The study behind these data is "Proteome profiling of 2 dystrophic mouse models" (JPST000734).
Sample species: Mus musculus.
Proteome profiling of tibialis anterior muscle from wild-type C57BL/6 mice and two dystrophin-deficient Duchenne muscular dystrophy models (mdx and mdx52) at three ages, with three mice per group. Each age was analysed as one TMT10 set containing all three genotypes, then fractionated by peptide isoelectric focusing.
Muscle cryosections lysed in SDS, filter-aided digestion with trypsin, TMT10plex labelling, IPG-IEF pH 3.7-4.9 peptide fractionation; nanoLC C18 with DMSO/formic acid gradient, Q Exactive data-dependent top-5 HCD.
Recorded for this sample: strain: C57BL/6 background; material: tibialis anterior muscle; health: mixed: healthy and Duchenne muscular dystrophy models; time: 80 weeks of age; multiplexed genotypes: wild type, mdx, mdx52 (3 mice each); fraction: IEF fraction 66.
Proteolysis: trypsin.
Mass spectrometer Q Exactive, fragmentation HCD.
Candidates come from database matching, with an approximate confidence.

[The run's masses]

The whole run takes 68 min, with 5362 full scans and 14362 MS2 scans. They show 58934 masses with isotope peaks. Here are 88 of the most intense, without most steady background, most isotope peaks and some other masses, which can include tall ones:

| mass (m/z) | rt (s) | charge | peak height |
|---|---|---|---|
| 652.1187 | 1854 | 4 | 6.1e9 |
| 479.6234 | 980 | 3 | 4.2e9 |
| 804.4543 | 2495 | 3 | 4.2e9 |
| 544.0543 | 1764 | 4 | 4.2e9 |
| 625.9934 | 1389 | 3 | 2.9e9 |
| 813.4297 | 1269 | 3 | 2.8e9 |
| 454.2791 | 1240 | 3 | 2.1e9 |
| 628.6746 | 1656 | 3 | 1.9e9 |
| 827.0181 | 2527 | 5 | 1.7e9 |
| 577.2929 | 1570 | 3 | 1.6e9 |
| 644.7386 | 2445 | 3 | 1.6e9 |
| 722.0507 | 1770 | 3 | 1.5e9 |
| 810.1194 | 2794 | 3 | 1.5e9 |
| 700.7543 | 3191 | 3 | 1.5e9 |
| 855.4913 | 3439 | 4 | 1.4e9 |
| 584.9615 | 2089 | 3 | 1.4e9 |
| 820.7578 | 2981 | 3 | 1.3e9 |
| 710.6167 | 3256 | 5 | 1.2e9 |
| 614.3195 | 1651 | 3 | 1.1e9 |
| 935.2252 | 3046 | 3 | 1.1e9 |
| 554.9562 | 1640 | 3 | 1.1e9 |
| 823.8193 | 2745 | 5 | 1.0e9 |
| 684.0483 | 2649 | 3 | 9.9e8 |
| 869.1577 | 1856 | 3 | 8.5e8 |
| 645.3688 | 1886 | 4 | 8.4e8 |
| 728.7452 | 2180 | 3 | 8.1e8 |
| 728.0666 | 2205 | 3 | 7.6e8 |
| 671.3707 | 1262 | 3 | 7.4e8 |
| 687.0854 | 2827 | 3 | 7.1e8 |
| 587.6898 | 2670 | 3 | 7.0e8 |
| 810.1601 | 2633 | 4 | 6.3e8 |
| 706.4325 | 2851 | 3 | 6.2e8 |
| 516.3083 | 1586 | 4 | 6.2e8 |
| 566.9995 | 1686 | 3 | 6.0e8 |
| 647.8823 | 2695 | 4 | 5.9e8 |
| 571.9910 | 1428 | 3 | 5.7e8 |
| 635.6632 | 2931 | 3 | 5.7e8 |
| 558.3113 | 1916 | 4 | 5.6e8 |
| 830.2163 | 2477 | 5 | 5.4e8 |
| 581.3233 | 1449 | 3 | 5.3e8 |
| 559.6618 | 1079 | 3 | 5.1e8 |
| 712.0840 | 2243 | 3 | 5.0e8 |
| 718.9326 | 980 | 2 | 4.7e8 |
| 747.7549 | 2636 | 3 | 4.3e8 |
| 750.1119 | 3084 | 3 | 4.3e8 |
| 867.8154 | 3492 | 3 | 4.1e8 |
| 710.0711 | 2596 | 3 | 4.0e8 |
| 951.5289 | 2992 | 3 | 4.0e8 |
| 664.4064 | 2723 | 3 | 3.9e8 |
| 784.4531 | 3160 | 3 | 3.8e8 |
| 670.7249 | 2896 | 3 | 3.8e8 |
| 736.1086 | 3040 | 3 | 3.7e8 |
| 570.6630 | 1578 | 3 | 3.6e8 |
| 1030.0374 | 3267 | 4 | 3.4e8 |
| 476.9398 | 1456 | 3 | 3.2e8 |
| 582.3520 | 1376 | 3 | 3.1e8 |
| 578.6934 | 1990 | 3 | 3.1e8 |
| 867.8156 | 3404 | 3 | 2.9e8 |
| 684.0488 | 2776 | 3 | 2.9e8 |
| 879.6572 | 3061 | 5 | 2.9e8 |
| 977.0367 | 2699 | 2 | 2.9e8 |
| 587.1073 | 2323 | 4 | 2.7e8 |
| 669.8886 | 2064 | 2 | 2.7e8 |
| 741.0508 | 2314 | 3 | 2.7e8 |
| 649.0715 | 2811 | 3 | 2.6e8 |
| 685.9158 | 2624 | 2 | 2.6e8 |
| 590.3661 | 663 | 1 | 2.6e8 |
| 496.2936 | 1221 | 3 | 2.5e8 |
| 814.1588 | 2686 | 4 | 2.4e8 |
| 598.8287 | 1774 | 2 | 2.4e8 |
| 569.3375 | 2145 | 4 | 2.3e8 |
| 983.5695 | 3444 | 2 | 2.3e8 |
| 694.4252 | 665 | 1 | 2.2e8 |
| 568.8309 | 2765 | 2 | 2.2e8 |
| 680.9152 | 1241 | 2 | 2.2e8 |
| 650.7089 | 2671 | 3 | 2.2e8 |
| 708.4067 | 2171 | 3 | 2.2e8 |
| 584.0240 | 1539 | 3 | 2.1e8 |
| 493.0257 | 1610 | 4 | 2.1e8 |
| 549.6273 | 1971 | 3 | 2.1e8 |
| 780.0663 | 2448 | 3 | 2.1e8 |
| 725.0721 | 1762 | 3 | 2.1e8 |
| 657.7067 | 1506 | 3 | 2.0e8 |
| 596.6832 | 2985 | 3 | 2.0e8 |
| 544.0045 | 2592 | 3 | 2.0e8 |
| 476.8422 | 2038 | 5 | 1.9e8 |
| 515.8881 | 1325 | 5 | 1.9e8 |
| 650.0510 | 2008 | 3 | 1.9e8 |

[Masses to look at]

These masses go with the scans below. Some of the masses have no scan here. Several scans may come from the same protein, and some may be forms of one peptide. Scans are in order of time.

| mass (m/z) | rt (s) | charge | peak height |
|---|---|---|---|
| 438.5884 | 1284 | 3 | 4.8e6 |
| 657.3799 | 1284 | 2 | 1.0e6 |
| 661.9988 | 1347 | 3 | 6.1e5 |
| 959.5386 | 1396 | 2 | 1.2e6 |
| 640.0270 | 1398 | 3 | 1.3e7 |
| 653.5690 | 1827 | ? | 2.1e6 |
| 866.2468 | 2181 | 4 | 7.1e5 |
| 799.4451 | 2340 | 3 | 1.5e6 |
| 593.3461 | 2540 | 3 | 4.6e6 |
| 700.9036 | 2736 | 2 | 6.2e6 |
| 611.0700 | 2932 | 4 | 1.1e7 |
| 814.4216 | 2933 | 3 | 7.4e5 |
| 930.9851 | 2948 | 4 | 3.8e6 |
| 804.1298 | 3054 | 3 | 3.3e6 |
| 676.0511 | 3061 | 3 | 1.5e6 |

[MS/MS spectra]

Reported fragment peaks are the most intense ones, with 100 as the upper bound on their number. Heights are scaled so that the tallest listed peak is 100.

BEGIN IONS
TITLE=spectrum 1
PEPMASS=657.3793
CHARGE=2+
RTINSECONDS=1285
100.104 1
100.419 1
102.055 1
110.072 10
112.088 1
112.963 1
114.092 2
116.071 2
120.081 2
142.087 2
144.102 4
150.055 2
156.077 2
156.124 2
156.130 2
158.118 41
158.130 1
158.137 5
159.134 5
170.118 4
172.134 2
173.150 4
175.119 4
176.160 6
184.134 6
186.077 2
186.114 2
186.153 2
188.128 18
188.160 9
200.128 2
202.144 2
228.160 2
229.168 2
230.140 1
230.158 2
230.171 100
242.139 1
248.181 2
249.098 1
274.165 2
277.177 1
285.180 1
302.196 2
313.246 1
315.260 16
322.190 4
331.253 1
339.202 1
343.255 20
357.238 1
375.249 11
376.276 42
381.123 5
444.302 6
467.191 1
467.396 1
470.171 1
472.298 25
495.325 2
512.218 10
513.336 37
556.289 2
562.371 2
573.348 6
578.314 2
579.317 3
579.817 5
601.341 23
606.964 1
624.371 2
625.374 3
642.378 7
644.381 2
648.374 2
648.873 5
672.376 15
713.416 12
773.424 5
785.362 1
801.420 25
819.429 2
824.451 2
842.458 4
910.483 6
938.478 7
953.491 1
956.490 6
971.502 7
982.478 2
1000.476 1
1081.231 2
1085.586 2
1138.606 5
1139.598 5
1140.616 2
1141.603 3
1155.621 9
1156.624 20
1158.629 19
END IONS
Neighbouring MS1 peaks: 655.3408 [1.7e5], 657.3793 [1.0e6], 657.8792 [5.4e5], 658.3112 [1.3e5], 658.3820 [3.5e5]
Top hit: (tmt)-LEEAEHK(tmt) 99%
Protein: Homeobox protein cut-like 1 (Cux1, P53564)
Assignments: 102.055 is Imm-E, 110.072 is Imm-H, 230.171 is tag ion, 315.260 is a1+, 343.255 is b1+, 376.276 is y1+, 444.302 is a2+, 467.191 is int. EAEH, 472.298 is b2+, 495.325 is y2-H2O+, 513.336 is y2+, 573.348 is a3+, 601.341 is b3+, 624.371 is y3-H2O+, 642.378 is y3+, 644.381 is a4+, 648.374 is precursor-H2O++, 672.376 is b4+, 713.416 is y4+, 773.424 is a5+, 801.420 is b5+, 824.451 is y5-H2O+, 842.458 is y5+, 910.483 is a6+, 938.478 is b6+, 953.491 is y6-H2O+, 971.502 is y6+

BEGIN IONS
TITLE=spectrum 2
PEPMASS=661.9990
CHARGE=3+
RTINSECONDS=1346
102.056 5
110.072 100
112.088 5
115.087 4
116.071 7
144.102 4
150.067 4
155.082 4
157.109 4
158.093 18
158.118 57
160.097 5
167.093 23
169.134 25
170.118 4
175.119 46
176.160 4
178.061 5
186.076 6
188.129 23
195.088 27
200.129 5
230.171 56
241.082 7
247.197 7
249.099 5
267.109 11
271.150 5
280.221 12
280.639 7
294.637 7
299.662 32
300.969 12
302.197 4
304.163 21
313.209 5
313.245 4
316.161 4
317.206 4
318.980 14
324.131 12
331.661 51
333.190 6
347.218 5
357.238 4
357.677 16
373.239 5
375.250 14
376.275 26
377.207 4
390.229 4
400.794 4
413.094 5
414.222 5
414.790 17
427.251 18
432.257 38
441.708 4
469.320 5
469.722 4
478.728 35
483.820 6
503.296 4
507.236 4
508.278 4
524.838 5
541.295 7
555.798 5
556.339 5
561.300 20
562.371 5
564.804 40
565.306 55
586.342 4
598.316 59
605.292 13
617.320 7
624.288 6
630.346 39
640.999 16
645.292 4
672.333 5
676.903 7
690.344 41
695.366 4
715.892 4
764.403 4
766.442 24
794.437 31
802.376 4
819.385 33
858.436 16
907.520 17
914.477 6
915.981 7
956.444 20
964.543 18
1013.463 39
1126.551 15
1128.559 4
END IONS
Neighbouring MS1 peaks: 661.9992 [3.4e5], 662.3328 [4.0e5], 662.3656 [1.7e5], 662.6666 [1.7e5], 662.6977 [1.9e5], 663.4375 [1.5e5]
Top hit: (tmt)-M(ox)NNGPVLGHEEEVGTR 99%
Protein: Type 2 lactosamine alpha-2,3-sialyltransferase (St3gal6, Q8VIB3)
Assignments: 102.056 is Imm-E, 110.072 is Imm-H, 112.088 is Imm-R-NH3, 157.109 is y1-H2O+, 158.093 is y1-NH3+, 175.119 is y1+, 230.171 is tag ion, 316.161 is y3-NH3+, 324.131 is int. GHE, 333.190 is y3+, 377.207 is b1+, 427.251 is b2-CH4SO+, 432.257 is y4+, 469.722 is y8-H2O++, 478.728 is y8++, 507.236 is y9++, 541.295 is b3-CH4SO+, 561.300 is y5+, 598.316 is b4-CH4SO+, 605.292 is b3+, 645.292 is b4-NH3+, 672.333 is y6-H2O+, 690.344 is y6+, 695.366 is b5-CH4SO+, 794.437 is b6-CH4SO+, 819.385 is y7+, 858.436 is b6+, 907.520 is b7-CH4SO+, 956.444 is y8+, 964.543 is b8-CH4SO+, 1013.463 is y9+, 1126.551 is y10+

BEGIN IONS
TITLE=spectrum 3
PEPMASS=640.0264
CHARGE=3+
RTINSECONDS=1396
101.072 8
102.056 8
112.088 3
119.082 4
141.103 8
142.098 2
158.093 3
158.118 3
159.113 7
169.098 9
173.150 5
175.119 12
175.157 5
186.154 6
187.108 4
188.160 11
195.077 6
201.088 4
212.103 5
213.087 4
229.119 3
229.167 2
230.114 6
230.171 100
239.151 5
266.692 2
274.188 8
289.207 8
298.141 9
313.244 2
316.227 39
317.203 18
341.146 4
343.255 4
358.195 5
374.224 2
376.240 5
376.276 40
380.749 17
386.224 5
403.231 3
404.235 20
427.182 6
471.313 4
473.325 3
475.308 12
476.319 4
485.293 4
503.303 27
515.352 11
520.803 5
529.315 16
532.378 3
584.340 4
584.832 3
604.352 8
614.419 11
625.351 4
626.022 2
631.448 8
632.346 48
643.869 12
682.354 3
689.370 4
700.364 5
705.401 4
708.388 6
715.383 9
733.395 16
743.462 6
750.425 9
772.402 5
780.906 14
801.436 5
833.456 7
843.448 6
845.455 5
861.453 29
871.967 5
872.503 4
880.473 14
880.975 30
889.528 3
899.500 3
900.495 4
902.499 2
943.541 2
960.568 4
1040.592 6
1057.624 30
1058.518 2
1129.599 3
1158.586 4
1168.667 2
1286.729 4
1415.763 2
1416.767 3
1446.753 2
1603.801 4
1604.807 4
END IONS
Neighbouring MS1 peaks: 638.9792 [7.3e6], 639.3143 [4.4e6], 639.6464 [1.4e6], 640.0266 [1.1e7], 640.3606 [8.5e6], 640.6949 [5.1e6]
Top hit: (tmt)-SSVETQPAEEVRK(tmt) 99%
Protein: Band 4.1-like protein 2 (Epb41l2, O70318)
Assignments: 101.072 is Imm-Q, 102.056 is Imm-E, 112.088 is Imm-R-NH3, 141.103 is int. PA-CO, 159.113 is int. SV-CO, 169.098 is int. PA, 187.108 is int. SV, 201.088 is int. AE, 212.103 is int. TQ-H2O, 229.119 is int. VE, 230.114 is int. TQ, 230.171 is tag ion, 266.692 is y2++, 289.207 is a1+, 298.141 is int. PAE, 316.227 is y3++, 317.203 is b1+, 376.240 is a2+, 376.276 is y1+, 380.749 is y4++, 386.224 is b2-H2O+, 404.235 is b2+, 427.182 is int. PAEE, 475.308 is a3+, 485.293 is b3-H2O+, 503.303 is b3+, 515.352 is y2-NH3+, 520.803 is y7-NH3++, 529.315 is y7++, 532.378 is y2+, 584.340 is y8-H2O++, 584.832 is y8-NH3++, 604.352 is a4+, 614.419 is y3-NH3+, 631.448 is y3+, 632.346 is b4+, 643.869 is y9++, 682.354 is int. PAEEVR, 705.401 is a5+, 708.388 is y10++, 715.383 is b5-H2O+, 733.395 is b5+, 743.462 is y4-NH3+, 801.436 is y12++, 833.456 is a6+, 843.448 is b6-H2O+, 861.453 is b6+, 872.503 is y5-NH3+, 889.528 is y5+, 943.541 is y6-NH3+, 960.568 is y6+, 1040.592 is y7-NH3+, 1057.624 is y7+, 1158.586 is b9+, 1286.729 is y9+, 1415.763 is y10+

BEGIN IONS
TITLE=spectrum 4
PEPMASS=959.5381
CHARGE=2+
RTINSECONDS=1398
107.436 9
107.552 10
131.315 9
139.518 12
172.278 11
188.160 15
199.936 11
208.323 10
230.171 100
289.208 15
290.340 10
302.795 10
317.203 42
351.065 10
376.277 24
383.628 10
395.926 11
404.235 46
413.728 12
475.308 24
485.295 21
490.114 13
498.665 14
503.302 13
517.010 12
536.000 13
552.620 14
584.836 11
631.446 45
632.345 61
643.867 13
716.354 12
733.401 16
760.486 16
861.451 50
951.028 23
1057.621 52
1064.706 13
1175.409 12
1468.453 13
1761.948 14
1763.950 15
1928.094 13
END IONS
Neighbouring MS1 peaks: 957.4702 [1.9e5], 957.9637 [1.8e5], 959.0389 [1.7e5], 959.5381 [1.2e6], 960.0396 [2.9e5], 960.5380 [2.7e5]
The same neutral mass as scan 3, in a different charge state and at about the same time. Recurring here: that scan's b3+, b4+, b5+, b6+, y1+, y3+, y7+ and y9++.
Top hit: (tmt)-SSVETQPAEEVRK(tmt) 99%
Protein: Band 4.1-like protein 2 (Epb41l2, O70318)
Assignments: 230.171 is tag ion, 289.208 is a1+, 317.203 is b1+, 376.277 is y1+, 404.235 is b2+, 475.308 is a3+, 485.295 is b3-H2O+, 503.302 is b3+, 584.836 is y8-NH3++, 631.446 is y3+, 632.345 is b4+, 643.867 is y9++, 733.401 is b5+, 760.486 is y4+, 861.451 is b6+, 951.028 is precursor-NH3++, 1057.621 is y7+

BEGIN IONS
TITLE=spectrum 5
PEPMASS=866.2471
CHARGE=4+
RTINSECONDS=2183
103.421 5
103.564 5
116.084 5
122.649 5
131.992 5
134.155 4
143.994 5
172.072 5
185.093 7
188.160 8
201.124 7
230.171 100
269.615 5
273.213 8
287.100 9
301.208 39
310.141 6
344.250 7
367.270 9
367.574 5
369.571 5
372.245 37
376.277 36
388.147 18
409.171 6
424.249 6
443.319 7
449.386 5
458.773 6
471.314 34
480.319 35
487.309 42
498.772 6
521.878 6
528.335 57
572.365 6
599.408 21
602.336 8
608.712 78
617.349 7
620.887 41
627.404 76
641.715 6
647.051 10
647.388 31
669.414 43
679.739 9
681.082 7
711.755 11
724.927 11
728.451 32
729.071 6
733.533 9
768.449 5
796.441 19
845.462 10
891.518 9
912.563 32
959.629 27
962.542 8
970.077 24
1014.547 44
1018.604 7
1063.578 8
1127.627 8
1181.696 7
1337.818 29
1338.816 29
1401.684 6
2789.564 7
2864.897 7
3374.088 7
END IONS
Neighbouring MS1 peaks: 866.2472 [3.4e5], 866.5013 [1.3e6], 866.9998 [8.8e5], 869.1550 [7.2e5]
Top hit: (tmt)-AAVGVTGNDITTPPN(deam)K(tmt)EPPPSPEK(tmt)K(tmt) 99%
Protein: Microtubule-associated protein (Map4, A0A0G2JFH2)
Assignments: 172.072 is int. GN, 185.093 is int. PS, 201.124 is int. VT, 230.171 is tag ion, 273.213 is a1+, 287.100 is int. GND, 301.208 is b1+, 310.141 is int. PPN(deam), 344.250 is a2+, 367.270 is y2++, 372.245 is b2+, 376.277 is y1+, 388.147 is int. TGND, 443.319 is a3+, 471.314 is b3+, 480.319 is y4++, 487.309 is int. K(tmt)E, 528.335 is b4+, 572.365 is y6++, 599.408 is a5+, 602.336 is int. N(deam)K(tmt)E, 608.712 is y10+++, 620.887 is y7++, 627.404 is b5+, 647.051 is y11+++, 669.414 is y8++, 711.755 is y13+++, 724.927 is y9-H2O++, 728.451 is b6+, 733.533 is y2+, 768.449 is int. PSPEK(tmt), 796.441 is int. PPN(deam)K(tmt)E, 912.563 is y10++, 959.629 is y4+, 970.077 is y11++, 1014.547 is b9+, 1018.604 is y12++, 1127.627 is b10+, 1337.818 is y8+, 1338.816 is y8+ iso1

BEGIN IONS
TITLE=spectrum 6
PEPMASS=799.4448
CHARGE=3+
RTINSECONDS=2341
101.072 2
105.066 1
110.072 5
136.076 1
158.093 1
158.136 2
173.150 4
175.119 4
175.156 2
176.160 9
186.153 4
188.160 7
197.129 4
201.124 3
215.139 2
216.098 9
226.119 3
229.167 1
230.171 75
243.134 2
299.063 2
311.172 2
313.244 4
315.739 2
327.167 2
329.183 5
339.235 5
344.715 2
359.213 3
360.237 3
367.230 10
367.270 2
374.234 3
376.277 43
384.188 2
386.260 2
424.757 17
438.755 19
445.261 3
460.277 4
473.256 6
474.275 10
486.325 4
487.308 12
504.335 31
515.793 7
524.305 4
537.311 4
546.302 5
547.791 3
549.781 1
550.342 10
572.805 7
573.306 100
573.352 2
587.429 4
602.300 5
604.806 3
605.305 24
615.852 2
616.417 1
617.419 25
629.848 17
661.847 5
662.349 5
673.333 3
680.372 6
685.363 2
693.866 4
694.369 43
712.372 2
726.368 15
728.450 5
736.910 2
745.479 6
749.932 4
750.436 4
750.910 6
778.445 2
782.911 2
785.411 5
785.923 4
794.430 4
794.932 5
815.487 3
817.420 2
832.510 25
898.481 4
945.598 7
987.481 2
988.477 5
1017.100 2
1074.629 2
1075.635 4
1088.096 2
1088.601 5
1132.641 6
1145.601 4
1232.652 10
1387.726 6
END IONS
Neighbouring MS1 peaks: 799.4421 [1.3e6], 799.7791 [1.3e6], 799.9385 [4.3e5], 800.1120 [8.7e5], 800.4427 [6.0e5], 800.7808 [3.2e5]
Top hit: (tmt)-K(tmt)C(cam)EAM(ox)DLEISQLQK(tmt) 99%
Protein: Guanylate-binding protein 7 (Gbp7, Q91Z40)
Assignments: 101.072 is Imm-Q, 230.171 is tag ion, 311.172 is int. ISQ-H2O, 329.183 is int. ISQ, 374.234 is b2++, 376.277 is y1+, 438.755 is b3++, 474.275 is b4++, 486.325 is y2-H2O+, 487.308 is y2-NH3+, 504.335 is y2+, 547.791 is b5++, 587.429 is b1+, 605.305 is b6++, 617.419 is y3+, 661.847 is b7++, 662.349 is b7++ iso1, 726.368 is b8++, 728.450 is y4-NH3+, 745.479 is y4+, 782.911 is b9++, 815.487 is y5-NH3+, 817.420 is b10-H2O++, 832.510 is y5+, 945.598 is y6+, 1074.629 is y7+, 1145.601 is b6-CH4SO+, 1387.726 is b8-CH4SO+

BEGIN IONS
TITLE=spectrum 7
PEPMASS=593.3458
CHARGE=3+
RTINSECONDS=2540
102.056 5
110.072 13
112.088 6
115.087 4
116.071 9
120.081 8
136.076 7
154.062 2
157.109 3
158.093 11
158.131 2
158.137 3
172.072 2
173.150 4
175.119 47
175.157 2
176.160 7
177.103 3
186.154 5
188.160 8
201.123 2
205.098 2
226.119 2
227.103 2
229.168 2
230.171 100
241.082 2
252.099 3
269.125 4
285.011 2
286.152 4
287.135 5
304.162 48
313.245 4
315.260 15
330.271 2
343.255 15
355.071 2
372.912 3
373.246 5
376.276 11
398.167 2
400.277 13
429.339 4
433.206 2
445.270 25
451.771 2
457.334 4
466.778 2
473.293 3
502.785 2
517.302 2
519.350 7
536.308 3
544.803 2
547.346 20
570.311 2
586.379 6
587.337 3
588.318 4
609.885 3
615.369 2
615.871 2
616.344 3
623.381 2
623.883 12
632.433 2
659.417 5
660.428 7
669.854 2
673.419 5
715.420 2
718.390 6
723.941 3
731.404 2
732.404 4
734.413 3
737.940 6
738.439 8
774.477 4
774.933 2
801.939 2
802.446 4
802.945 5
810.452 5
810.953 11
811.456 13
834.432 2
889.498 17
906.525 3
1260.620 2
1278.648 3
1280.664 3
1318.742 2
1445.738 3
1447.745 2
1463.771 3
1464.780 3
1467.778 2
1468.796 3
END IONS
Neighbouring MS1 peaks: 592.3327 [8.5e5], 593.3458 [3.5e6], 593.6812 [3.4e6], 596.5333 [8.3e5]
Top hit: (tmt)-IGFLNDK(tmt)VEER 99%
Protein: 7-methylguanosine phosphate-specific 5'-nucleotidase (Nt5c3b, Q3UFY7)
Assignments: 102.056 is Imm-E, 112.088 is Imm-R-NH3, 120.081 is Imm-F, 157.109 is y1-H2O+, 158.093 is y1-NH3+, 175.119 is y1+, 177.103 is int. GF-CO, 205.098 is int. GF, 230.171 is tag ion, 286.152 is y2-H2O+, 287.135 is y2-NH3+, 304.162 is y2+, 315.260 is a1+, 343.255 is b1+, 400.277 is b2+, 429.339 is int. K(tmt)V-CO, 433.206 is y3+, 445.270 is y5++, 457.334 is int. K(tmt)V, 473.293 is int. DK(tmt), 502.785 is y6++, 519.350 is a3+, 547.346 is b3+, 586.379 is int. K(tmt)VE, 587.337 is precursor-H2O+++, 615.369 is b7-NH3++, 615.871 is b7-NH3++ iso1, 616.344 is y8++, 623.883 is b7++, 632.433 is a4+, 660.428 is b4+, 673.419 is b8++, 715.420 is int. K(tmt)VEE, 718.390 is y10++, 737.940 is b9++, 738.439 is b9++ iso1, 774.477 is b5+, 889.498 is b6+

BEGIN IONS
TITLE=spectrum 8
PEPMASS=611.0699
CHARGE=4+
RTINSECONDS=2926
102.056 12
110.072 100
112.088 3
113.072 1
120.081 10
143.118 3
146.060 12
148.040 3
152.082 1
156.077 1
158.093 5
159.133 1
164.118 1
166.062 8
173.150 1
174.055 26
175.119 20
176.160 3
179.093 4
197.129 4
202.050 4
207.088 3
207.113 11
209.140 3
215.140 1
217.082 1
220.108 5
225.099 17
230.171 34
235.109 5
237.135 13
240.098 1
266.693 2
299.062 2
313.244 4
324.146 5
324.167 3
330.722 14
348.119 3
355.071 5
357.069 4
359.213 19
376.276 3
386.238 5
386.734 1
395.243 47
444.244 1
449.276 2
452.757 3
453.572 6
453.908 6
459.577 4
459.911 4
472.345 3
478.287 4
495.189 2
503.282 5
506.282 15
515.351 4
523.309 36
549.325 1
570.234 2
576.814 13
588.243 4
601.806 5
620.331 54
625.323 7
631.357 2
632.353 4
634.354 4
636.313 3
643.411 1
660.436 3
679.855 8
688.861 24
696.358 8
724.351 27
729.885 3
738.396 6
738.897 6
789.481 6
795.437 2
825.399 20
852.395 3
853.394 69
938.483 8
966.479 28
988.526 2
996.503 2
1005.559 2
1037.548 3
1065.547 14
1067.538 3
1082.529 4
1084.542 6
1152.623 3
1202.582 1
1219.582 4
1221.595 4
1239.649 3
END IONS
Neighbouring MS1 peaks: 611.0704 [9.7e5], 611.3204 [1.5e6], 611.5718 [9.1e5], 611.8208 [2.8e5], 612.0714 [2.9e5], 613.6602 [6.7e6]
Top hit: (tmt)-EFW(diox)EIVHSFTDEQK(tmt)R 90%
Protein: Ubiquitin-protein ligase E3A (Ube3a, O08759)
Assignments: 102.056 is Imm-E, 110.072 is Imm-H, 112.088 is Imm-R-NH3, 120.081 is Imm-F, 158.093 is y1-NH3+, 175.119 is y1+, 207.088 is int. HS-H2O, 207.113 is int. SF-CO, 209.140 is int. VH-CO, 217.082 is int. TD, 225.099 is int. HS, 230.171 is tag ion, 235.109 is int. SF, 237.135 is int. VH, 266.693 is y2++, 324.167 is int. VHS, 330.722 is y3++, 348.119 is int. W(diox)E, 359.213 is b1+, 386.238 is y4-H2O++, 386.734 is y4-NH3++, 395.243 is y4++, 444.244 is y5-NH3++, 452.757 is y5++, 459.577 is y9+++, 459.911 is y9+++ iso1, 478.287 is a2+, 495.189 is int. FW(diox)E, 503.282 is y6++, 506.282 is b2+, 515.351 is y2-NH3+, 576.814 is y7++, 601.806 is b7++, 620.331 is y8++, 636.313 is b8-H2O++, 643.411 is y3-NH3+, 660.436 is y3+, 679.855 is y9-H2O++, 688.861 is y9++, 696.358 is a3+, 724.351 is b3+, 729.885 is y10-NH3++, 738.396 is y10++, 738.897 is y10++ iso1, 789.481 is y4+, 825.399 is a4+, 853.394 is b4+, 938.483 is a5+, 966.479 is b5+, 988.526 is y6-NH3+, 1005.559 is y6+, 1037.548 is a6+, 1065.547 is b6+, 1152.623 is y7+, 1239.649 is y8+

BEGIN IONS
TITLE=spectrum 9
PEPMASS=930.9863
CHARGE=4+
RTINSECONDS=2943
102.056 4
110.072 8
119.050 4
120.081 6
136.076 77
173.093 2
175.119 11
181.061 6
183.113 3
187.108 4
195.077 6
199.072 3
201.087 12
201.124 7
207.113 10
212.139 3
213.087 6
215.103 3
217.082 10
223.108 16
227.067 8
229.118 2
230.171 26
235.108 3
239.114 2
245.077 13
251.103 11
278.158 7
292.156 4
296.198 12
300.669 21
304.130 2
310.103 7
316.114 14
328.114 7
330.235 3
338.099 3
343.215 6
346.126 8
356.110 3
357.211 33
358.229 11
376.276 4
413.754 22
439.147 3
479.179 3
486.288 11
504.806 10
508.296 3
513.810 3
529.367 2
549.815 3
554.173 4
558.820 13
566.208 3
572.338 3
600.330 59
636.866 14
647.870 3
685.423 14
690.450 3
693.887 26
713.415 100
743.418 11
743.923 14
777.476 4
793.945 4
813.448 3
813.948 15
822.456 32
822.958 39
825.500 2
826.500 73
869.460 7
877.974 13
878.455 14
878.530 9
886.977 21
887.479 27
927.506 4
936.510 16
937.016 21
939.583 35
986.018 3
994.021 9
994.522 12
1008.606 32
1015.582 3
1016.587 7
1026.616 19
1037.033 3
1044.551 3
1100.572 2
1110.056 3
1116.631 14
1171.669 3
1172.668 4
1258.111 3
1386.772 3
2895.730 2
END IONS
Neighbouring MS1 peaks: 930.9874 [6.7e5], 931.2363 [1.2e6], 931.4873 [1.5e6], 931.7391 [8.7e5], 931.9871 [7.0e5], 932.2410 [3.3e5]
Top hit: (tmt)-QQNLILSYAEDETDVEGTVNGVTHTSTGK(tmt)R 99%
Protein: Isoform 2 of DnaJ homolog subfamily A member 3, mitochondrial (Dnaja3, Q99M87-2)
Assignments: 102.056 is Imm-E, 110.072 is Imm-H, 136.076 is Imm-Y, 173.093 is int. AE-CO, 175.119 is y1+, 183.113 is int. LS-H2O, 187.108 is int. DV-CO, 199.072 is int. TD-H2O, 201.087 is int. AE, 201.124 is int. LS, 207.113 is int. YA-CO, 215.103 is int. DV, 217.082 is int. TD, 223.108 is int. SY-CO, 227.067 is int. ED-H2O, 229.118 is int. VE, 230.171 is tag ion, 235.108 is int. YA, 239.114 is int. TH, 245.077 is int. ED, 251.103 is int. SY, 316.114 is int. AED, 328.114 is int. DET-H2O, 330.235 is a1+, 346.126 is int. DET, 358.229 is b1+, 479.179 is int. YAED, 486.288 is b2+, 508.296 is y7++, 549.815 is y8-H2O++, 558.820 is y8++, 572.338 is a3+, 600.330 is b3+, 636.866 is y10++, 685.423 is a4+, 690.450 is y4+, 693.887 is y11++, 713.415 is b4+, 743.418 is y12++, 743.923 is y12++ iso1, 777.476 is y5+, 793.945 is y13++, 813.448 is y14-H2O++, 813.948 is y14-NH3++, 822.456 is y14++, 822.958 is y14++ iso1, 826.500 is b5+, 877.974 is y15-H2O++, 878.530 is y6+, 886.977 is y15++, 887.479 is y15++ iso1, 927.506 is y16-H2O++, 936.510 is y16++, 937.016 is y16++ iso1, 939.583 is b6+, 994.021 is y17++, 994.522 is y17++ iso1, 1008.606 is b7-H2O+, 1015.582 is y7+, 1026.616 is b7+, 1044.551 is y18++, 1116.631 is y8+, 1171.669 is b8-H2O+, 1172.668 is b8-H2O+ iso1, 1258.111 is y22-NH3++, 1386.772 is y11+

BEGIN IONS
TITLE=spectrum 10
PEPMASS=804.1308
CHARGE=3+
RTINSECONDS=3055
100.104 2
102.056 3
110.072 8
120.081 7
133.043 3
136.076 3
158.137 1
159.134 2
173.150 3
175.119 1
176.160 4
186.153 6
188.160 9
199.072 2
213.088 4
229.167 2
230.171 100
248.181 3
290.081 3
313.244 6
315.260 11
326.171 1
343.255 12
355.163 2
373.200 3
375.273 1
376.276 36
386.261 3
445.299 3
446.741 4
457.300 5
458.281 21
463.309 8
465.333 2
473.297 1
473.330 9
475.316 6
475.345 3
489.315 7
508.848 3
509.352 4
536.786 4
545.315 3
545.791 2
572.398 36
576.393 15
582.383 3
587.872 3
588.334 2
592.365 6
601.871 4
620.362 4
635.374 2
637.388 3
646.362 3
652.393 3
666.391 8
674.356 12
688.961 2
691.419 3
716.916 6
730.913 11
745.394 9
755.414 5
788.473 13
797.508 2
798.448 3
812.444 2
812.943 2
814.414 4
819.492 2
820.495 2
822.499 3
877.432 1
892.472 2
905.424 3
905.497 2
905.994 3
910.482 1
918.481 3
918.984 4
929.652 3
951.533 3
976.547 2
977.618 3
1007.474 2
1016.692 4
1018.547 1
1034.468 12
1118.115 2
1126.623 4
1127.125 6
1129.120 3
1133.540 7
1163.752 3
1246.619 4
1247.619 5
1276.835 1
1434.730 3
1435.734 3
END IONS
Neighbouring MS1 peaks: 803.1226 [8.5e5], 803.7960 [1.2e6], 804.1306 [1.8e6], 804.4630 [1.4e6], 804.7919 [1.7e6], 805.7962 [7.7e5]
Top hit: (tmt)-LDSEAC(cam)EVLFSK(tmt)PVK(tmt) at M+1 99%
Protein: E3 ubiquitin-protein ligase UBR4 (Ubr4, A2AN08)
Assignments: 102.056 is Imm-E, 120.081 is Imm-F, 133.043 is Imm-C(cam), 230.171 is tag ion, 315.260 is a1+, 343.255 is b1+, 376.276 is y1+, 458.281 is b2+, 465.333 is y4++, 475.345 is y2+, 508.848 is y5++, 509.352 is y5++ iso1, 545.315 is b3+, 572.398 is y3+, 582.383 is y6++, 592.365 is int. FSK(tmt), 646.362 is a4+, 674.356 is b4+, 745.394 is b5+, 877.432 is a6+, 905.424 is b6+, 910.482 is b12-H2O++, 929.652 is y4+, 976.547 is y13++, 1016.692 is y5+, 1034.468 is b7+, 1133.540 is b8+, 1163.752 is y6+, 1246.619 is b9+, 1247.619 is b9+ iso1, 1276.835 is y7+

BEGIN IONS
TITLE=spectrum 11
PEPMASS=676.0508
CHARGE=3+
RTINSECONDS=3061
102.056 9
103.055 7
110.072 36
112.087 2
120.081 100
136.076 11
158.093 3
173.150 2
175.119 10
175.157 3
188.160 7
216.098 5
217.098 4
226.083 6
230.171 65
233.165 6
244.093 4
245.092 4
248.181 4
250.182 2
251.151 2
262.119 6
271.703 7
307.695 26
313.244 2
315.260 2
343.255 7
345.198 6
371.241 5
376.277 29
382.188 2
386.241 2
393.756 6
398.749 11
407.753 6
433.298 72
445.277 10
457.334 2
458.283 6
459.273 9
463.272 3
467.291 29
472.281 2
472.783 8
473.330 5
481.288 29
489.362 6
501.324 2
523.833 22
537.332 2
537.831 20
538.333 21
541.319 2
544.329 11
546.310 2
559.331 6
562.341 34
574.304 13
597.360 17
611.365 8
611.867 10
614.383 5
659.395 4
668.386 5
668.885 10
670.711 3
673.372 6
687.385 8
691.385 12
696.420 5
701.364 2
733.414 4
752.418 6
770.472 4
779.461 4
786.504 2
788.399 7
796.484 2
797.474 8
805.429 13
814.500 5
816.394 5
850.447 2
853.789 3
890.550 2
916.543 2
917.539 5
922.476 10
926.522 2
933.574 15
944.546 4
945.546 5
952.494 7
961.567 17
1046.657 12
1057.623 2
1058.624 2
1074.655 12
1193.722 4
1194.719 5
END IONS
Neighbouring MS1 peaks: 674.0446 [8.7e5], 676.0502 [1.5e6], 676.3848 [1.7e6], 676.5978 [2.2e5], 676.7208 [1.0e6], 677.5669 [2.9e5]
Top hit: (tmt)-IRDVTFLFNEEGK(tmt) 99%
Protein: E3 ubiquitin-protein ligase UBR4 (Ubr4, A2AN08)
Assignments: 102.056 is Imm-E, 112.087 is Imm-R-NH3, 120.081 is Imm-F, 216.098 is int. NE-CO, 226.083 is int. NE-H2O, 230.171 is tag ion, 244.093 is int. NE, 250.182 is b2++, 262.119 is int. FN, 307.695 is b3++, 315.260 is a1+, 343.255 is b1+, 376.277 is y1+, 398.749 is b5-H2O++, 407.753 is b5++, 433.298 is y2+, 472.281 is b6-H2O++, 481.288 is b6++, 537.831 is b7++, 538.333 is b7++ iso1, 544.329 is y3-H2O+, 562.341 is y3+, 597.360 is b3-NH3+, 611.365 is b8++, 611.867 is b8++ iso1, 614.383 is b3+, 668.386 is b9++, 673.372 is y4-H2O+, 691.385 is y4+, 696.420 is b4-NH3+, 786.504 is a5+, 788.399 is y5-NH3+, 796.484 is b5-H2O+, 797.474 is b5-NH3+, 805.429 is y5+, 814.500 is b5+, 933.574 is a6+, 944.546 is b6-NH3+, 945.546 is b6-NH3+ iso1, 952.494 is y6+, 961.567 is b6+, 1046.657 is a7+, 1057.623 is b7-NH3+, 1058.624 is b7-NH3+ iso1, 1074.655 is b7+

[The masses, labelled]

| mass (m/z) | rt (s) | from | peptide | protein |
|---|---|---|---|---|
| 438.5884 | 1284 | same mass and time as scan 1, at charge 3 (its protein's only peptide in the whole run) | (tmt)-LEEAEHK(tmt) | Cux1 (rests on one peptide) |
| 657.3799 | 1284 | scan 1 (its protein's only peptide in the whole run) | (tmt)-LEEAEHK(tmt) | Cux1 (rests on one peptide) |
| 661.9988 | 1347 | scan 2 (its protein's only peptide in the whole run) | (tmt)-M(ox)NNGPVLGHEEEVGTR | St3gal6 (rests on one peptide) |
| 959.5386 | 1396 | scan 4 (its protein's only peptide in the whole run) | (tmt)-SSVETQPAEEVRK(tmt) | Epb41l2 (rests on one peptide) |
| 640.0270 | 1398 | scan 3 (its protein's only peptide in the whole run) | (tmt)-SSVETQPAEEVRK(tmt) | Epb41l2 (rests on one peptide) |
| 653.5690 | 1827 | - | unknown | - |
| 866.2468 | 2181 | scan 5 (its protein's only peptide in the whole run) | (tmt)-AAVGVTGNDITTPPN(deam)K(tmt)EPPPSPEK(tmt)K(tmt) | Map4 (rests on one peptide) |
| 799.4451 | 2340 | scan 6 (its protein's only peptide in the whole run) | (tmt)-K(tmt)C(cam)EAM(ox)DLEISQLQK(tmt) | Gbp7 (rests on one peptide) |
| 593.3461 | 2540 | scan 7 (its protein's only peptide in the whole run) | (tmt)-IGFLNDK(tmt)VEER | Nt5c3b (rests on one peptide) |
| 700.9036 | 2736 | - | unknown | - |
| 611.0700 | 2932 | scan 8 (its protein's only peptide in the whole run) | (tmt)-EFW(diox)EIVHSFTDEQK(tmt)R | Ube3a (rests on one peptide) |
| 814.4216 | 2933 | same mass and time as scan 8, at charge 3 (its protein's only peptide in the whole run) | (tmt)-EFW(diox)EIVHSFTDEQK(tmt)R | Ube3a (rests on one peptide) |
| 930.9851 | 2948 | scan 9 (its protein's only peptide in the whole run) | (tmt)-QQNLILSYAEDETDVEGTVNGVTHTSTGK(tmt)R | Dnaja3 (rests on one peptide) |
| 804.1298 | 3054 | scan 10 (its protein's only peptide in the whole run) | (tmt)-LDSEAC(cam)EVLFSK(tmt)PVK(tmt) at M+1 | Ubr4 (rests on one peptide) |
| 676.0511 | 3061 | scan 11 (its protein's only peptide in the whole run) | (tmt)-IRDVTFLFNEEGK(tmt) | Ubr4 (rests on one peptide) |

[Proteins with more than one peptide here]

- Scans 10 and 11: 2 peptides of E3 ubiquitin-protein ligase UBR4 (Ubr4, A2AN08). These scans cover residues 948-962 and 2044-2056 of its 5180 residues.